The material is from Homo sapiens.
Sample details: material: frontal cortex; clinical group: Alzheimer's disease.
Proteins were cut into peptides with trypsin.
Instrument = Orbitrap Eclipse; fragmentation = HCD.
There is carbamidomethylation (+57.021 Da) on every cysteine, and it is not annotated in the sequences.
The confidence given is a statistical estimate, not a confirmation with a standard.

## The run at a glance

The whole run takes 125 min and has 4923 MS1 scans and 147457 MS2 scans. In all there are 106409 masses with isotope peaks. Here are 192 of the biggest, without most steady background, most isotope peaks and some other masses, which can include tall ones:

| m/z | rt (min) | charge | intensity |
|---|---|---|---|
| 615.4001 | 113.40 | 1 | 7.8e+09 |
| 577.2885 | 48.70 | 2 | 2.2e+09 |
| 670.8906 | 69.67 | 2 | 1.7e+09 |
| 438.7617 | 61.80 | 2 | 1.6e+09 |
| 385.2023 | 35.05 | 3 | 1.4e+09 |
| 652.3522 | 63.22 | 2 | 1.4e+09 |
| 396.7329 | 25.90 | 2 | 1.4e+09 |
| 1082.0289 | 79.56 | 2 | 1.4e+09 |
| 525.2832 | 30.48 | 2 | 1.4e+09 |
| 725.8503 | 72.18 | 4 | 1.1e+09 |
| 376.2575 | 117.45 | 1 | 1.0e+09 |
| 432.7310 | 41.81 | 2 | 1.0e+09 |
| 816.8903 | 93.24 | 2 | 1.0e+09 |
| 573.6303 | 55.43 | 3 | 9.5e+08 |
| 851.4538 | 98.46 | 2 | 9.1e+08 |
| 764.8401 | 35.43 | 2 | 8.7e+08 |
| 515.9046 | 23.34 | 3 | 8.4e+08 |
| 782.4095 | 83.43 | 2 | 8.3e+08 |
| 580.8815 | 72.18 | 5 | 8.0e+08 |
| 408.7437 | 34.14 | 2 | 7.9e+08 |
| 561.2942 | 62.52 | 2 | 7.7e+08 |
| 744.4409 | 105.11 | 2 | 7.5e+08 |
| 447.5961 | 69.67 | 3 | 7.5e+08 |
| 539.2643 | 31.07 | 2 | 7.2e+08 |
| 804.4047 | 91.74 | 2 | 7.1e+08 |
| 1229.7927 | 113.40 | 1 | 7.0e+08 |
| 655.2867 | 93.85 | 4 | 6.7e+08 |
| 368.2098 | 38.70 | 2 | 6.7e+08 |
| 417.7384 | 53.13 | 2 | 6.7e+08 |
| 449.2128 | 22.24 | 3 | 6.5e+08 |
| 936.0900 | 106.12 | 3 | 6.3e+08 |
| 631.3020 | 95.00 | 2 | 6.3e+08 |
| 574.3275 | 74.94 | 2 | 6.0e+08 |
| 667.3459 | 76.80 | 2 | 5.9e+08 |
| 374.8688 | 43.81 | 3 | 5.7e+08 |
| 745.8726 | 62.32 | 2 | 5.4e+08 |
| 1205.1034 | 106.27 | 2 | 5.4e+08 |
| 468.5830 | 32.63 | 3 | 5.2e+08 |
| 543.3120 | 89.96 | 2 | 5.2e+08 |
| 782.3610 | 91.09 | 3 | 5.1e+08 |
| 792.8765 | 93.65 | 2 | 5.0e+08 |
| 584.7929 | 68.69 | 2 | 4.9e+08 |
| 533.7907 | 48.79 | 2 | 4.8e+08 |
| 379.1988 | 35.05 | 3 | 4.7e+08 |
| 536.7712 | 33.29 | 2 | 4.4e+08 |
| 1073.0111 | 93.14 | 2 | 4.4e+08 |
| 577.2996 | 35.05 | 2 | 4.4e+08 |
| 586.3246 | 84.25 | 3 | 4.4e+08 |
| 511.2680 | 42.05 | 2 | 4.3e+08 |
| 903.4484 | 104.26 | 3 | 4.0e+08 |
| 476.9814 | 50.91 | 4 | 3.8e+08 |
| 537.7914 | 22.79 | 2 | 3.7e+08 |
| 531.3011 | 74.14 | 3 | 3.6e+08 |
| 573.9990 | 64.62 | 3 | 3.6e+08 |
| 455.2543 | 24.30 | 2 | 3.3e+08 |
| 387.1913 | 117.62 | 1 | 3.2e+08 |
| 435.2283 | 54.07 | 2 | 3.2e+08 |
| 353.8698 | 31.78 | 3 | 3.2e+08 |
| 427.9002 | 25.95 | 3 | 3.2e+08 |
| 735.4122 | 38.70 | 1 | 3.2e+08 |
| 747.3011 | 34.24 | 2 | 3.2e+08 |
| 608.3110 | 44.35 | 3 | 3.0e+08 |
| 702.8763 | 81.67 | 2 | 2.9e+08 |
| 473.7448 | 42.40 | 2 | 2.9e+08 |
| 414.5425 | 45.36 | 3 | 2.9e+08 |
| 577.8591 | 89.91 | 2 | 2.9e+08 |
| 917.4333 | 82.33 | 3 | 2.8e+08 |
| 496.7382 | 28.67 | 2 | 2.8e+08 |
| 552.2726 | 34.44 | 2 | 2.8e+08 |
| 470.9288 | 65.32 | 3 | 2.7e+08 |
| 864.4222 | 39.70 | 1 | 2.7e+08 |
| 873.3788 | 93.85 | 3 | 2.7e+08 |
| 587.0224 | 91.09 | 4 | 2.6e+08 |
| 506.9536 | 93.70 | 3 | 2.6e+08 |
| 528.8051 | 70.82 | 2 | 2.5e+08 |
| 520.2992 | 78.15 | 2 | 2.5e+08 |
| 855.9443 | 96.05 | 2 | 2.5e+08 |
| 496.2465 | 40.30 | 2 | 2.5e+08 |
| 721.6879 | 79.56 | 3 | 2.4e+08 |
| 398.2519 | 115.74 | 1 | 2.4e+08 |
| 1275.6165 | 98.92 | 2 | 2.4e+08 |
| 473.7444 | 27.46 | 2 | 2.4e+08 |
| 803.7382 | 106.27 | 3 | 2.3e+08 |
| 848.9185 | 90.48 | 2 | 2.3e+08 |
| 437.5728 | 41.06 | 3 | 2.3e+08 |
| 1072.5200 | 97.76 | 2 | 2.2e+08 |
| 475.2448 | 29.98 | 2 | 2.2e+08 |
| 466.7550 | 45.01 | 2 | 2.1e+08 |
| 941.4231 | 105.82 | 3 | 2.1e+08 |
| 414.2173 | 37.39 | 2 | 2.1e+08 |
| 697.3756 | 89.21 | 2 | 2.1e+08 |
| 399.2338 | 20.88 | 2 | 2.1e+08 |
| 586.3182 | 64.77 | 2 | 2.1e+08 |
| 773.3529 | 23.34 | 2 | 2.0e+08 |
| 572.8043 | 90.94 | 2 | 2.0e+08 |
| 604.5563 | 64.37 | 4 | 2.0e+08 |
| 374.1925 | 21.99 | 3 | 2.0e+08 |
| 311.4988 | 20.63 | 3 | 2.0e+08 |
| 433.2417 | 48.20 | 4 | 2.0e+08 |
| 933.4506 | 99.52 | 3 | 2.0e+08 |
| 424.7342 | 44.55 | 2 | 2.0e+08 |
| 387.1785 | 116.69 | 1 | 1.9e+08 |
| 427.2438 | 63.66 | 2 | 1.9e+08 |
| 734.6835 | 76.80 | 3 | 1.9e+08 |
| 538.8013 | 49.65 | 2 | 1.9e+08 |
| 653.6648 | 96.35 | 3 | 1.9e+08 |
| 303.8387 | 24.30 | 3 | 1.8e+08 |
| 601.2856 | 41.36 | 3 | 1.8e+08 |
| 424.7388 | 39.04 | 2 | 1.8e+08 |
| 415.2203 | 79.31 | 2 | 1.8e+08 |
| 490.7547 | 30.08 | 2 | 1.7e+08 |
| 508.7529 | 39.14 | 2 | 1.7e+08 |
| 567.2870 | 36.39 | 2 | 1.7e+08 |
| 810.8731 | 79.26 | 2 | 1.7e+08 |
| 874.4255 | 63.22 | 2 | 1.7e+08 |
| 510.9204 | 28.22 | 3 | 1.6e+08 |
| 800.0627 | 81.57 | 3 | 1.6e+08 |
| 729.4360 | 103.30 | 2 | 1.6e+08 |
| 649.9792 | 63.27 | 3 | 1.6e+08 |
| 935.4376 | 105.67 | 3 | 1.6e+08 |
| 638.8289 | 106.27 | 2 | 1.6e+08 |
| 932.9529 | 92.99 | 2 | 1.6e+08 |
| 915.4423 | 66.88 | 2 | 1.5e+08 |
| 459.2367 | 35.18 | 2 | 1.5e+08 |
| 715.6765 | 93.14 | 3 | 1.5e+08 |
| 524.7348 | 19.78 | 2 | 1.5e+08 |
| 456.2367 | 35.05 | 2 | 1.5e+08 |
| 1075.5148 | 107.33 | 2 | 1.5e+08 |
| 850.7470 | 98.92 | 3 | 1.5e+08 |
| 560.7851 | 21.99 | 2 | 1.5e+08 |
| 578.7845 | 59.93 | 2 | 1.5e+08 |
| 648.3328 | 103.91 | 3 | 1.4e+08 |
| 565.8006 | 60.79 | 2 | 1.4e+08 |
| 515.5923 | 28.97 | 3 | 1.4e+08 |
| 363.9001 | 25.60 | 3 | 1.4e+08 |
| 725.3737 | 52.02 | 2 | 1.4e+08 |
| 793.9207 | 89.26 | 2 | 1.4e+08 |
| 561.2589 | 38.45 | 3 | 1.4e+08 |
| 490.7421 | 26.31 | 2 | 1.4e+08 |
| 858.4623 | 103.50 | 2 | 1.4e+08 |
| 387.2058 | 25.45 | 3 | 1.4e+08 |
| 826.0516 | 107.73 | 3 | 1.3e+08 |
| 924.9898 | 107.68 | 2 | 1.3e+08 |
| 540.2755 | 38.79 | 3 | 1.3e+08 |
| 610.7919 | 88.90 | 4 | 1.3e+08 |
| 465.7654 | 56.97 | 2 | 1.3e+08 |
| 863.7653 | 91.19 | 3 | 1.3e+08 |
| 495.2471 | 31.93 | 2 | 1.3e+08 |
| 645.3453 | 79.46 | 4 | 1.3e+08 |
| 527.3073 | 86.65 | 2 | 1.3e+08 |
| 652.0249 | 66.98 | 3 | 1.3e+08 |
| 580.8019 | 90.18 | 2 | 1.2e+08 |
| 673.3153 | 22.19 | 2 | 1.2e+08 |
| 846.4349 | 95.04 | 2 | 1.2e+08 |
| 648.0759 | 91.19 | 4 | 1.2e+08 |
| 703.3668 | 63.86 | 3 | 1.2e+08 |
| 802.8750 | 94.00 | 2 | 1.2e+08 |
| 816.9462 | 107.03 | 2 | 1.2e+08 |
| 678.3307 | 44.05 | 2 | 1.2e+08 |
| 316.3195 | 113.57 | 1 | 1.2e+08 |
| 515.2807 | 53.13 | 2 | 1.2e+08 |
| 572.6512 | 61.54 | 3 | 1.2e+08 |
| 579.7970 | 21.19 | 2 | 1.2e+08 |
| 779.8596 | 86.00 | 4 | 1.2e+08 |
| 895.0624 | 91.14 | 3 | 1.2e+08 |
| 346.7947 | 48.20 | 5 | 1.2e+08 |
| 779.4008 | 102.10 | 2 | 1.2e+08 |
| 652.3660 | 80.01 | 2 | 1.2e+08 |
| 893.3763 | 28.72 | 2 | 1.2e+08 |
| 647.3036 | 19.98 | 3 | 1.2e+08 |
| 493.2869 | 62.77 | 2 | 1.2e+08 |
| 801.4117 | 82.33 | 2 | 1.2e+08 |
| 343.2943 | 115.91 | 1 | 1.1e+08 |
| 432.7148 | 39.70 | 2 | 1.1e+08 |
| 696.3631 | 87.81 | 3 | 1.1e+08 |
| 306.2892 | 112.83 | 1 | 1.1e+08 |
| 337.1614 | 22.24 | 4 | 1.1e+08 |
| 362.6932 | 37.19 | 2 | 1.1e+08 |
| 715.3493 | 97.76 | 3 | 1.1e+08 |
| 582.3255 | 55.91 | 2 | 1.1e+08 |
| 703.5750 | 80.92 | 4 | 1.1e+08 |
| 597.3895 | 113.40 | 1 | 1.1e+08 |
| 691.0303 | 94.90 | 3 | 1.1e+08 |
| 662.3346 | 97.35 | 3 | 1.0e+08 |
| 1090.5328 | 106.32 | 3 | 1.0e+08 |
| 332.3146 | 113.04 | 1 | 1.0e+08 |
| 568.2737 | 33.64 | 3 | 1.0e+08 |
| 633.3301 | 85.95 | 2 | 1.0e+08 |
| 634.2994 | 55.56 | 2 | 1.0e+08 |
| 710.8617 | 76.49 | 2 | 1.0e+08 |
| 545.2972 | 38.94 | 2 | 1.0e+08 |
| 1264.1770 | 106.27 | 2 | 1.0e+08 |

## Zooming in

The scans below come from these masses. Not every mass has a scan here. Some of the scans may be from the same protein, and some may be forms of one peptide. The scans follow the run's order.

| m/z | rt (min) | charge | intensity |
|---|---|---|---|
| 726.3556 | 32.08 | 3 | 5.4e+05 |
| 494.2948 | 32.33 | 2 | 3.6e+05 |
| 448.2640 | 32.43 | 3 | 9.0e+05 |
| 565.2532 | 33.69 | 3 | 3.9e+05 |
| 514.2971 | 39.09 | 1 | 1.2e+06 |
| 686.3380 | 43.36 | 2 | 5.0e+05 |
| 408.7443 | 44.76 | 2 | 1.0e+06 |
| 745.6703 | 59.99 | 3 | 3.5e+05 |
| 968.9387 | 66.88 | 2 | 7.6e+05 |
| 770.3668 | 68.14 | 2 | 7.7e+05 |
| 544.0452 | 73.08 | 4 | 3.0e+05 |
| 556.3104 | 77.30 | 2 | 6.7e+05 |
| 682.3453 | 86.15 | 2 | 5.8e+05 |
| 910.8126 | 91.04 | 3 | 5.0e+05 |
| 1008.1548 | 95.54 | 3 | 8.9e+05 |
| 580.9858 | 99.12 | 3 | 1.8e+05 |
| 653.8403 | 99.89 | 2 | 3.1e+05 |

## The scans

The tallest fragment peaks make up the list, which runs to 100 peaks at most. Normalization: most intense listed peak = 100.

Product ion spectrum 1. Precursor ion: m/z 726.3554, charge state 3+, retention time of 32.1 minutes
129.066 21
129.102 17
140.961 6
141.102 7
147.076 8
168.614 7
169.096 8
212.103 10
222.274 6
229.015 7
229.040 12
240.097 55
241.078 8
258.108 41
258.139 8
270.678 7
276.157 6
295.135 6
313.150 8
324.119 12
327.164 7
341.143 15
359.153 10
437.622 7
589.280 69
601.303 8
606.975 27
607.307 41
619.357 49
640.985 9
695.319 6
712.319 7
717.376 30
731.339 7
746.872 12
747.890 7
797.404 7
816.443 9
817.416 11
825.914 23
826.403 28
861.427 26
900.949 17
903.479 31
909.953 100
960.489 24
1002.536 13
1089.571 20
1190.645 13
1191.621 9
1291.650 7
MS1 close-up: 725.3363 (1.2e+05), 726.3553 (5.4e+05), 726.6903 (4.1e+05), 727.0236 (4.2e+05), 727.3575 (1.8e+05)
Identified fragments: 129.066 -> internal-AG, 129.102 -> y1-H2O, 141.102 -> internal-PA-CO, 169.096 -> internal-PA, 240.097 -> b2-H2O, 241.078 -> b2-NH3, 258.108 -> b2, 276.157 -> y2, 327.164 -> internal-QTP, 341.143 -> b3-H2O, 359.153 -> b3, 589.280 -> y5, 606.975 -> y18+++, 607.307 -> y18+++ iso1, 717.376 -> y6, 746.872 -> y14++, 797.404 -> y15++, 816.443 -> y7, 825.914 -> y16++, 861.427 -> y17++, 900.949 -> y18-H2O++, 903.479 -> y8, 909.953 -> y18++, 960.489 -> y19++, 1002.536 -> y9, 1089.571 -> y10, 1190.645 -> y11, 1291.650 -> y12
First choice: EQTPAGTSNTTSVSVKPSEEK (near certain, 99%)
Source protein: Gamma-aminobutyric acid receptor subunit alpha-5 (GABRA5, P31644)

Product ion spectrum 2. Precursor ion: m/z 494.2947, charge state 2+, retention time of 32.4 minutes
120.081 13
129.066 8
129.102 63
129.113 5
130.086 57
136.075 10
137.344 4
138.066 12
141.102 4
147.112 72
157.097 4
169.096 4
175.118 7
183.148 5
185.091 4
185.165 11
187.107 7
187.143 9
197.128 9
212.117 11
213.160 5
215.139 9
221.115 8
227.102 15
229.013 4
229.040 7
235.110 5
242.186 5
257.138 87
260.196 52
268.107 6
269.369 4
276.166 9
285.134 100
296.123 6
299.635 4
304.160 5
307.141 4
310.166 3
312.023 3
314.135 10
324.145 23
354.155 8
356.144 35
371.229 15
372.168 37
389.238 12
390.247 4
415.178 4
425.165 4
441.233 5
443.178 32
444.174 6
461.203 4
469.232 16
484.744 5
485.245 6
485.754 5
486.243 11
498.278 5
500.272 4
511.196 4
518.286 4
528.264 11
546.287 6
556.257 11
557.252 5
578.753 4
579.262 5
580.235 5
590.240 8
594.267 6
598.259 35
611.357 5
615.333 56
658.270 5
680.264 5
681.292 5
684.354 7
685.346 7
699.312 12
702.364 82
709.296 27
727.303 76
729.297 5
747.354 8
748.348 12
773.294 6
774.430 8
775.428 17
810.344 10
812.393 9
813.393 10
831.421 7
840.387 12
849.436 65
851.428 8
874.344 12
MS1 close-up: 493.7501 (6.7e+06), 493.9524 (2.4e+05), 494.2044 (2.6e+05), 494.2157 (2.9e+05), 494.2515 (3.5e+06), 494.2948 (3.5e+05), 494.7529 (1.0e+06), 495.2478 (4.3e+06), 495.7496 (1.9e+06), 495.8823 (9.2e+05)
Identified fragments: nothing assigned
First choice: unidentified
Some peaks fit a peptide that may have been co-isolated: HFSPEELK [z=2] - 147.112 -> y1, 260.196 -> y2, 285.134 -> b2, 372.168 -> b3, 389.238 -> y3, 518.286 -> y4, 598.259 -> b5, 615.333 -> y5, 702.364 -> y6, 727.303 -> b6, 840.387 -> b7, 849.436 -> y7

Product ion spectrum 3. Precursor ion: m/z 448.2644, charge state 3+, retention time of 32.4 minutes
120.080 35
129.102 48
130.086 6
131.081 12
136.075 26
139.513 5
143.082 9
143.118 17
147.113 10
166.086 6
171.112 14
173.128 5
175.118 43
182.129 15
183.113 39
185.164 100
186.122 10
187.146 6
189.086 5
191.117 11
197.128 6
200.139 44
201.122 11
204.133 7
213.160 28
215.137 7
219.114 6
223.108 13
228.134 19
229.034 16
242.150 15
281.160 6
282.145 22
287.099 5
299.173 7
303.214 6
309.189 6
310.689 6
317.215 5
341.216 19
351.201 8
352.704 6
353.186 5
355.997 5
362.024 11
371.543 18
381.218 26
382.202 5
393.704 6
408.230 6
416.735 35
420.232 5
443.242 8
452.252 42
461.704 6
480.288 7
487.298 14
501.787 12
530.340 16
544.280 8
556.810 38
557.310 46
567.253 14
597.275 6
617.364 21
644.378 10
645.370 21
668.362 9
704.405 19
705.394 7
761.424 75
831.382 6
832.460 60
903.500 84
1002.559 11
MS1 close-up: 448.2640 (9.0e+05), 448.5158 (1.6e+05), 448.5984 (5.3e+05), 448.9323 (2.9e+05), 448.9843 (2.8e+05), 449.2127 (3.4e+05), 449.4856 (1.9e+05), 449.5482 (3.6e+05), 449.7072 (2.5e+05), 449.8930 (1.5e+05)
Identified fragments: 143.082 -> internal-AA, 143.118 -> internal-VA-CO, 171.112 -> internal-VA, 175.118 -> y1, 185.164 -> a2, 200.139 -> y3-NH3++, 213.160 -> b2, 228.134 -> internal-QV, 242.150 -> internal-IQ, 303.214 -> y2, 309.189 -> y5++, 341.216 -> b3, 352.704 -> y6++, 381.218 -> y7++, 416.735 -> y8++, 443.242 -> y9-H2O++, 452.252 -> y9++, 501.787 -> y10++, 530.340 -> y4, 556.810 -> y11-H2O++, 557.310 -> y11-NH3++, 617.364 -> y5, 704.405 -> y6, 761.424 -> y7, 832.460 -> y8, 903.500 -> y9, 1002.559 -> y10
First choice: VIQVAAGSSNLKR (near certain, 99%)
Source protein: Aldehyde dehydrogenase, mitochondrial (ALDH2, P05091)

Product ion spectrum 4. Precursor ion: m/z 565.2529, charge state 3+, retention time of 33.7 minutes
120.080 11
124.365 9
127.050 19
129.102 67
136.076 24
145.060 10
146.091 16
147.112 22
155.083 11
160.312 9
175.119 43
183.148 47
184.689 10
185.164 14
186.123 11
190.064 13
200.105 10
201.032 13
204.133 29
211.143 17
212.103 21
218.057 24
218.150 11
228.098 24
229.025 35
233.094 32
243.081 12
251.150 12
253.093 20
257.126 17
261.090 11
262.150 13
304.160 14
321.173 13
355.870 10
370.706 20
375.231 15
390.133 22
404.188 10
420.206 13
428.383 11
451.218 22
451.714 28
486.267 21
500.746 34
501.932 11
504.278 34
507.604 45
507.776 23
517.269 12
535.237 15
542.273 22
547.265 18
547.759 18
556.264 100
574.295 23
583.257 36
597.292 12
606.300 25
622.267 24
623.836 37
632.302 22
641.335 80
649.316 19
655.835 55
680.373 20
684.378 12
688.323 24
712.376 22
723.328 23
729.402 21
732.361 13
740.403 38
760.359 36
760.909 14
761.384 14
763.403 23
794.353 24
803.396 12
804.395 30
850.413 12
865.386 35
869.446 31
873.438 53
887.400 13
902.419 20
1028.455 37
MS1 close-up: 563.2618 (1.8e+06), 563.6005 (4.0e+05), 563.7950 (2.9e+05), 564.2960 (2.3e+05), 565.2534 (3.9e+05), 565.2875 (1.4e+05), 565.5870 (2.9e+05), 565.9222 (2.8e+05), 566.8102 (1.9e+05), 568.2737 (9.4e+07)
Identified fragments: 129.102 -> y1-H2O, 136.076 -> immonium Y, 147.112 -> y1, 186.123 -> y2-H2O, 190.064 -> a2, 204.133 -> y2, 218.057 -> b2, 420.206 -> y4, 535.237 -> y5, 583.257 -> y11++, 622.267 -> y6, 688.323 -> y13++, 794.353 -> y8, 865.386 -> y9, 1028.455 -> y10
First choice: GCTPLHYAATSDTDGK (near certain, 99%)
Source protein: Serine/threonine-protein phosphatase 6 regulatory ankyrin repeat subunit A (ANKRD28, O15084)

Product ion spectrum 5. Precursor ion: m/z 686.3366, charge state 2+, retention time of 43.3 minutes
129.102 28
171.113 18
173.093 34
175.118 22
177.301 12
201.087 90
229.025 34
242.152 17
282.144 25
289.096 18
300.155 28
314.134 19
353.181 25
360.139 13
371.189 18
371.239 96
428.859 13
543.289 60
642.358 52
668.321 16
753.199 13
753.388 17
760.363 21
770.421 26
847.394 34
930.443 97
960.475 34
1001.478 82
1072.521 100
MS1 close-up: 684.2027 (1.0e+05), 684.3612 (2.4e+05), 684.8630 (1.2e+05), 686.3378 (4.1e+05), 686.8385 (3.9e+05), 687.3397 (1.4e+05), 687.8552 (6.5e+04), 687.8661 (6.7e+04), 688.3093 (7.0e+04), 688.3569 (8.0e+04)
Identified fragments: 171.113 -> internal-AV, 173.093 -> a2, 175.118 -> y1, 201.087 -> b2, 282.144 -> b3-H2O, 289.096 -> internal-CQ, 300.155 -> b3, 353.181 -> b4-H2O, 371.189 -> b4, 371.239 -> y3, 543.289 -> y5, 642.358 -> y6, 753.388 -> y7-NH3, 770.421 -> y7, 930.443 -> y8, 1001.478 -> y9, 1072.521 -> y10
First choice: EAVAACQVGDPVR (near certain, 99%)
Source protein: Trafficking protein particle complex subunit 9 (TRAPPC9, Q96Q05)

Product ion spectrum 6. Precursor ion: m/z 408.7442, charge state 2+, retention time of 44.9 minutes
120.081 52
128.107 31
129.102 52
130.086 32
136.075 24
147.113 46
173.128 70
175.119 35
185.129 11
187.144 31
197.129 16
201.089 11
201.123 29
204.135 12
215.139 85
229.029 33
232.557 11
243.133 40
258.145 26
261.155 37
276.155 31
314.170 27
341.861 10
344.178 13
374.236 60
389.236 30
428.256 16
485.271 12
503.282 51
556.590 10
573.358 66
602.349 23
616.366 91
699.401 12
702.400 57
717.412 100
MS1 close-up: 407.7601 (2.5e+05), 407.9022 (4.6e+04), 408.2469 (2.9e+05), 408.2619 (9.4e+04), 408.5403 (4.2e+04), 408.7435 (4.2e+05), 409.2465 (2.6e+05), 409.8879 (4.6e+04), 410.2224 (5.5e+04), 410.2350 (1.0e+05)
Identified fragments: 129.102 -> y1-H2O, 130.086 -> y1-NH3, 147.113 -> y1, 173.128 -> a2, 187.144 -> internal-TL-CO, 197.129 -> internal-TL-H2O, 201.123 -> b2, 204.135 -> y2, 215.139 -> internal-TL, 243.133 -> internal-LE, 261.155 -> y3, 344.178 -> internal-TLE, 374.236 -> y4, 485.271 -> y5-H2O, 503.282 -> y5, 616.366 -> y6, 699.401 -> y7-H2O, 717.412 -> y7
First choice: VTLELGGK (near certain, 99%)
Source protein: Aldehyde dehydrogenase, mitochondrial (ALDH2, P05091) (or a close relative)

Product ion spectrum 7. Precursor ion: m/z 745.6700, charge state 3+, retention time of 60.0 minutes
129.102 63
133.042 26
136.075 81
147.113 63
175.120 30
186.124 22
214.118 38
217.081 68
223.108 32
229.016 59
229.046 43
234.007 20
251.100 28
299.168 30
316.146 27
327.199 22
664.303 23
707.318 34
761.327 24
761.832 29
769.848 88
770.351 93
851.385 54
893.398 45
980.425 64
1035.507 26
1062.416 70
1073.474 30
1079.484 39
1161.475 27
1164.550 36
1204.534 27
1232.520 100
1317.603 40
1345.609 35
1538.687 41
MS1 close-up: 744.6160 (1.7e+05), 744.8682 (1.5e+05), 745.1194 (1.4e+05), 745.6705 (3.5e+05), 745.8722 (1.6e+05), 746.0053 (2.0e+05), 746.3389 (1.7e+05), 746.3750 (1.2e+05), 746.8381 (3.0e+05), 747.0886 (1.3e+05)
Identified fragments: 133.042 -> immonium C(cam), 136.075 -> immonium Y, 175.120 -> y1, 217.081 -> b2, 316.146 -> b3, 664.303 -> y10++, 761.327 -> y12-NH3++, 761.832 -> y12-NH3++ iso1, 769.848 -> y12++, 770.351 -> y12++ iso1, 851.385 -> y13++, 1035.507 -> y8, 1164.550 -> y9, 1538.687 -> y12
First choice: TDVAFYPNYEDCQTVEKR (very likely, 90%)
Source protein: Trafficking protein particle complex subunit 9 (TRAPPC9, Q96Q05)

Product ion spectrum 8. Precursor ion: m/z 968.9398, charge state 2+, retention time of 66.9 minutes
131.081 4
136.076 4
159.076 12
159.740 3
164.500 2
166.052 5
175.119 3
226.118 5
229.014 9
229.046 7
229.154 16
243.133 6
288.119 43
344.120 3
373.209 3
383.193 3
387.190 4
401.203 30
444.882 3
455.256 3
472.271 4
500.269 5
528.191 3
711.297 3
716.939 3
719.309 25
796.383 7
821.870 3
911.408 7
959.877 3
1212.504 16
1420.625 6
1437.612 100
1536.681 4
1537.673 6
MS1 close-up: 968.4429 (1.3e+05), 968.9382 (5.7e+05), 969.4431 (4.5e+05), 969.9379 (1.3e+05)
Identified fragments: 131.081 -> a2, 136.076 -> immonium Y, 159.076 -> b2, 175.119 -> y1, 226.118 -> internal-PQ, 243.133 -> internal-EL, 288.119 -> b3, 373.209 -> a4, 383.193 -> b4-H2O, 401.203 -> b4, 500.269 -> b5, 719.309 -> y12++, 796.383 -> y6, 911.408 -> y7, 1212.504 -> y10, 1437.612 -> y12, 1536.681 -> y13, 1537.673 -> y13 iso1
First choice: SAELVPQGEDDSEYLER (near certain, 99%)
Source protein: Endonuclease 8-like 2 (NEIL2, Q969S2)

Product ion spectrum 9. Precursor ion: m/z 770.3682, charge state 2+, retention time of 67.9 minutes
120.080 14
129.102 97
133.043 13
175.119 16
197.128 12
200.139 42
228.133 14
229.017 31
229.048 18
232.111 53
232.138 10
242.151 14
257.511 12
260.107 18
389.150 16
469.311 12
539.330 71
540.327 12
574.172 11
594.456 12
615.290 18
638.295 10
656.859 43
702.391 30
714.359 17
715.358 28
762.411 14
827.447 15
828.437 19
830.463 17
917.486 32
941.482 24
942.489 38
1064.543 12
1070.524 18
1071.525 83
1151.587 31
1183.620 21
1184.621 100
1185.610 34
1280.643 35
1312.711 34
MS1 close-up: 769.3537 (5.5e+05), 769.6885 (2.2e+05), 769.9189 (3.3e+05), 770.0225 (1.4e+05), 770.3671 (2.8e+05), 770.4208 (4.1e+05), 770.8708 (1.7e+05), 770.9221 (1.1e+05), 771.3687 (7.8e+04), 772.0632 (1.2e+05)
Identified fragments: 120.080 -> immonium F, 133.043 -> a1, 175.119 -> y1, 232.111 -> a2, 232.138 -> y2, 260.107 -> b2, 389.150 -> b3, 539.330 -> y5, 702.391 -> y6, 830.463 -> y7, 917.486 -> y8, 1064.543 -> y9, 1151.587 -> y10, 1280.643 -> y11
First choice: CVESFSQYPPLGR (near certain, 99%)
Source protein: Elongation factor 1-alpha 2 (EEF1A2, Q05639)

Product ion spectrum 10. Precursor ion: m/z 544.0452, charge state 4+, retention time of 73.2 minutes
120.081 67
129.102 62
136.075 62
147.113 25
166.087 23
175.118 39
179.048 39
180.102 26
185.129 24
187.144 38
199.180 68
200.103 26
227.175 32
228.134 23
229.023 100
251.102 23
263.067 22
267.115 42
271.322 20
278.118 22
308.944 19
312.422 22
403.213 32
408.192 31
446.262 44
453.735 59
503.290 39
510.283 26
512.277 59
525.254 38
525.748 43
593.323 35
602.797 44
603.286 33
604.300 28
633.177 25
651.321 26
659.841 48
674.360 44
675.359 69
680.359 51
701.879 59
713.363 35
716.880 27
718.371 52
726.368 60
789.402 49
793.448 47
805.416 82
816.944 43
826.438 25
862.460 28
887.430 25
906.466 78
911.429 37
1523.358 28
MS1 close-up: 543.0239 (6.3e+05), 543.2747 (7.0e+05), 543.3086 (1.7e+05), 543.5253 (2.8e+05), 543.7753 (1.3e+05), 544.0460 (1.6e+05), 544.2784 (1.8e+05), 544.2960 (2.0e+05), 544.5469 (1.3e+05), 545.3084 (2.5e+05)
Identified fragments: 136.075 -> immonium Y, 175.118 -> y1, 403.213 -> y8++, 453.735 -> y9++, 510.283 -> y10++, 512.277 -> b9-H2O++, 674.360 -> y13++, 713.363 -> b6, 718.371 -> y7, 805.416 -> y8, 826.438 -> b7, 906.466 -> y9
First choice: YGHELLINTLITSGADTAKR (very likely, 90%)
Source protein: Serine/threonine-protein phosphatase 6 regulatory ankyrin repeat subunit A (ANKRD28, O15084)

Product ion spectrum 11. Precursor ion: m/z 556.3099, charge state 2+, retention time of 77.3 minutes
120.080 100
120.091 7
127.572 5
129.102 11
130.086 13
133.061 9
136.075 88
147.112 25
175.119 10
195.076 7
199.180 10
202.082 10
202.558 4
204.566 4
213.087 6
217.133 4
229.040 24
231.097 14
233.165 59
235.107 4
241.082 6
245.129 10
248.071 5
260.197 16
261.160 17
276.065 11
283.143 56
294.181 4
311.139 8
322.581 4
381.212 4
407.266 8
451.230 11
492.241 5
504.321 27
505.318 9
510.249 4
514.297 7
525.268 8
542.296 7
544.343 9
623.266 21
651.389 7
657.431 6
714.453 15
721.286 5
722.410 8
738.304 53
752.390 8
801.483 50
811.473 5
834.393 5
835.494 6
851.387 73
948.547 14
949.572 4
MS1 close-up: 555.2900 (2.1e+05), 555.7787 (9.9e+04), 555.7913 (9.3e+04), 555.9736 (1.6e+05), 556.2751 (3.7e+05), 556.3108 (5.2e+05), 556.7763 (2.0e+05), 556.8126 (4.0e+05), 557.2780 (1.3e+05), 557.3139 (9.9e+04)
Identified fragments: 120.080 -> immonium F, 129.102 -> y1-H2O, 130.086 -> y1-NH3, 136.075 -> immonium Y, 147.112 -> y1, 235.107 -> internal-FS, 260.197 -> y2, 283.143 -> a2, 311.139 -> b2, 544.343 -> y5, 657.431 -> y6, 714.453 -> y7, 801.483 -> y8, 948.547 -> y9
First choice: YFSGLGNIIK (near certain, 99%)
Source protein: Endonuclease 8-like 2 (NEIL2, Q969S2)

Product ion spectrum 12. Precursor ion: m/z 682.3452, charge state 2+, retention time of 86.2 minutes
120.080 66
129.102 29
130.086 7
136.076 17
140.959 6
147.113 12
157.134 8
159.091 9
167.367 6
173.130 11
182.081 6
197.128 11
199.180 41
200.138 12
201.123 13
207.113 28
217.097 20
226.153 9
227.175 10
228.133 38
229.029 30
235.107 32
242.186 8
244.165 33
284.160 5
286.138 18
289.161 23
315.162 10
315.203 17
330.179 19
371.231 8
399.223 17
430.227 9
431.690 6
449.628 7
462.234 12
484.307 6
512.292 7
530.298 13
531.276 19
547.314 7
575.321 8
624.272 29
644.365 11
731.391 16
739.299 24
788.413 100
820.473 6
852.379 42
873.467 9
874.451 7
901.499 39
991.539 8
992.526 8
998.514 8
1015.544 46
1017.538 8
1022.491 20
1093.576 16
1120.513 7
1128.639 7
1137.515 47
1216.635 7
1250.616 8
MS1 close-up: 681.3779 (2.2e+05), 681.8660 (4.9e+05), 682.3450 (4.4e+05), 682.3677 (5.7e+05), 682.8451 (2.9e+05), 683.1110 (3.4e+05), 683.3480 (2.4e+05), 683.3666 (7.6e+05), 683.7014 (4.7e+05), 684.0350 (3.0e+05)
Identified fragments: 136.076 -> immonium Y, 199.180 -> a2, 227.175 -> b2, 286.138 -> internal-LDG, 289.161 -> y2, 371.231 -> a4, 399.223 -> b4, 624.272 -> y5, 739.299 -> y6, 852.379 -> y7, 1022.491 -> y9, 1137.515 -> y10
First choice: ILDGLLDGYDNR (near certain, 99%)
Source protein: Gamma-aminobutyric acid receptor subunit alpha-5 (GABRA5, P31644)
Probable second peptide in the scan: FSLNLGSITDAPK [z=2] - 147.113 -> y1, 235.107 -> b2, 244.165 -> y2, 315.203 -> y3, 430.227 -> y4, 462.234 -> b4, 531.276 -> y5, 575.321 -> b5, 644.365 -> y6, 731.391 -> y7, 788.413 -> y8, 901.499 -> y9, 1015.544 -> y10

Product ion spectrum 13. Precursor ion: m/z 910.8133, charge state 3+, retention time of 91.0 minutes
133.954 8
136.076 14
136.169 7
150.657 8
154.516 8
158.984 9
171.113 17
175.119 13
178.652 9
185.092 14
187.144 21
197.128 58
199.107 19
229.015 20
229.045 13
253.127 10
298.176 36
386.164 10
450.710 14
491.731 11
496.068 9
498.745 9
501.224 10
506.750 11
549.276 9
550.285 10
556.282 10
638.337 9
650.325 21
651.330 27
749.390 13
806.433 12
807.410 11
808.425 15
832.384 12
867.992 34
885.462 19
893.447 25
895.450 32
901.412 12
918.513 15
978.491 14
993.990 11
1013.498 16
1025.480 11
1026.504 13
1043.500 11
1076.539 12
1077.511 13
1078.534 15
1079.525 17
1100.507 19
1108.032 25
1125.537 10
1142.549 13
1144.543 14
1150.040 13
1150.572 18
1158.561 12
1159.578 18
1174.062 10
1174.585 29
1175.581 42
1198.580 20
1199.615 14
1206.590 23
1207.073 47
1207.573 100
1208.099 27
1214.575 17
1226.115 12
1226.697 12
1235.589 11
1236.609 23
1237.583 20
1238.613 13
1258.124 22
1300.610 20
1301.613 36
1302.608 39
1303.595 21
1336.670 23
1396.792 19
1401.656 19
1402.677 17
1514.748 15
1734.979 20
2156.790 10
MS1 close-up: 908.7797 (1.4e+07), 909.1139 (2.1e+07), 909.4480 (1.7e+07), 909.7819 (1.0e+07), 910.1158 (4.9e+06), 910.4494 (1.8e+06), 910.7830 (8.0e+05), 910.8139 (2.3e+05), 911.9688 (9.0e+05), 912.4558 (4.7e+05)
Identified fragments: 386.164 -> b5-H2O, 867.992 -> y16++, 885.462 -> y8, 918.513 -> y17++, 1206.590 -> b13, 1226.697 -> y11, 1396.792 -> y13, 1734.979 -> y16
First choice: SSGTASSVAFTPLQGLEIVNPQAAEKK (toss-up, 50%)
Source protein: U4/U6 small nuclear ribonucleoprotein Prp31 (PRPF31, Q8WWY3), if the peptide is right

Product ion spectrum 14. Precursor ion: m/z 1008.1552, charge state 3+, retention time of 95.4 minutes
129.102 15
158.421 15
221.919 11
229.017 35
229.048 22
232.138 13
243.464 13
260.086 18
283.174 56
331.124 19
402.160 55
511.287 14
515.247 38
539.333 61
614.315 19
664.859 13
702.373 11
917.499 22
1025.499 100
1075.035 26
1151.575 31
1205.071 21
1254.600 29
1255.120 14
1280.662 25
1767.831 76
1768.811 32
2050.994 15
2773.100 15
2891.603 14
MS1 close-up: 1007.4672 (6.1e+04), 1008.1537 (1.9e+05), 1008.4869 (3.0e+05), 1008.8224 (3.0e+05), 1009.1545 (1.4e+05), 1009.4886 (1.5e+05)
Against scan 9, this peptide measures about 1482.72 Da heavier. The peaks in common include that scan's y2, y5, y8 and y10.
Identified fragments: 232.138 -> y2, 260.086 -> b3, 283.174 -> internal-PGK, 331.124 -> b4, 402.160 -> b5, 515.247 -> b6, 539.333 -> y5, 614.315 -> b7, 917.499 -> y8, 1025.499 -> y18++, 1075.035 -> y19++, 1151.575 -> y10, 1205.071 -> y21++, 1254.600 -> y22++, 1767.831 -> y15
First choice: SGDAAIVEMVPGKPMCVESFSQYPPLGR (very likely, 90%)
Source protein: Elongation factor 1-alpha 2 (EEF1A2, Q05639)

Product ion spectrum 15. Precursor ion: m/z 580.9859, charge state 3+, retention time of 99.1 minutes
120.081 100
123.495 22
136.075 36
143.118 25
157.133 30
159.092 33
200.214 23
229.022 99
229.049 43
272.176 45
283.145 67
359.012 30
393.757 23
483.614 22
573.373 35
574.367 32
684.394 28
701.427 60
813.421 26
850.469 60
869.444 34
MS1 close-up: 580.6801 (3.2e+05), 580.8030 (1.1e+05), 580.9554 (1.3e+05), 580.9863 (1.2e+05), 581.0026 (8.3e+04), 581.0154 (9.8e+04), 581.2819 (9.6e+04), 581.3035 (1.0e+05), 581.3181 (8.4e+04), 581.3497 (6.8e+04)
Identified fragments: nothing assigned
First choice: unknown

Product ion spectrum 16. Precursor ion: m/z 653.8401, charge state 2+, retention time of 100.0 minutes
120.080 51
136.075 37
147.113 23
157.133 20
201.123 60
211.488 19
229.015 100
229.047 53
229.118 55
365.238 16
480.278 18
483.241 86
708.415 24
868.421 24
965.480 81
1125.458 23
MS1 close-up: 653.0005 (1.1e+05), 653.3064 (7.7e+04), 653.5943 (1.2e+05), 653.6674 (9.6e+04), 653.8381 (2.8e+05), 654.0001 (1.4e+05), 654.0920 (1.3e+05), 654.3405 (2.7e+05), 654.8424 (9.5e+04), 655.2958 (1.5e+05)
Identified fragments: 136.075 -> immonium Y, 147.113 -> y1, 201.123 -> a2, 229.118 -> b2, 480.278 -> y4, 483.241 -> y8++, 868.421 -> y7, 965.480 -> y8
First choice: DILPCLDGYLK (very likely, 90%)
Source protein: DNA-dependent protein kinase catalytic subunit (PRKDC, P78527)

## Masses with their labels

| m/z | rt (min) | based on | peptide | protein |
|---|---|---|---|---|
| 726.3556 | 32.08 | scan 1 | EQTPAGTSNTTSVSVKPSEEK | GABRA5 |
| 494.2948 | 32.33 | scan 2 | unassigned | - |
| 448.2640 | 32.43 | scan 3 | VIQVAAGSSNLKR | ALDH2 |
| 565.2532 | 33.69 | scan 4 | GCTPLHYAATSDTDGK | ANKRD28 |
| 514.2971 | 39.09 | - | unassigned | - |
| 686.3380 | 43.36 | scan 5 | EAVAACQVGDPVR | TRAPPC9 |
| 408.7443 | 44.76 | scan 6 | VTLELGGK | ALDH2 (or a close relative) |
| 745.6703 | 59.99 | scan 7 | TDVAFYPNYEDCQTVEKR | TRAPPC9 |
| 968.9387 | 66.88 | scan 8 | SAELVPQGEDDSEYLER | NEIL2 |
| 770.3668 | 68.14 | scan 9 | CVESFSQYPPLGR | EEF1A2 |
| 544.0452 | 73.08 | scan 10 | YGHELLINTLITSGADTAKR | ANKRD28 |
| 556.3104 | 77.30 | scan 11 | YFSGLGNIIK | NEIL2 |
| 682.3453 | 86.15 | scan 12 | ILDGLLDGYDNR | GABRA5 |
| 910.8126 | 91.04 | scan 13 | SSGTASSVAFTPLQGLEIVNPQAAEKK (uncertain) | PRPF31, if the peptide is right |
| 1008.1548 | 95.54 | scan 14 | SGDAAIVEMVPGKPMCVESFSQYPPLGR | EEF1A2 |
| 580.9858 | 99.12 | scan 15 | unassigned | - |
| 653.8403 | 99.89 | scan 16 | DILPCLDGYLK | PRKDC |

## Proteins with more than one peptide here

- Scans 1 and 12: 2 peptides of Gamma-aminobutyric acid receptor subunit alpha-5 (GABRA5, P31644). These scans cover residues 52-63 and 391-411 of its 462 residues.
- Scans 3 and 6: 2 peptides of Aldehyde dehydrogenase, mitochondrial (ALDH2, P05091). These scans cover residues 269-289 of its 517 residues. 1 of the peptides could also come from a close relative.
- Scans 4 and 10: 2 peptides of Serine/threonine-protein phosphatase 6 regulatory ankyrin repeat subunit A (ANKRD28, O15084). These scans cover residues 349-368 and 471-486 of its 1053 residues.
- Scans 5 and 7: 2 peptides of Trafficking protein particle complex subunit 9 (TRAPPC9, Q96Q05). These scans cover residues 130-147 and 1030-1042 of its 1148 residues.
- Scans 8 and 11: 2 peptides of Endonuclease 8-like 2 (NEIL2, Q969S2). These scans cover residues 104-120 and 225-234 of its 332 residues.
- Scans 9 and 14: 2 peptides of Elongation factor 1-alpha 2 (EEF1A2, Q05639). These scans cover residues 396-423 of its 463 residues.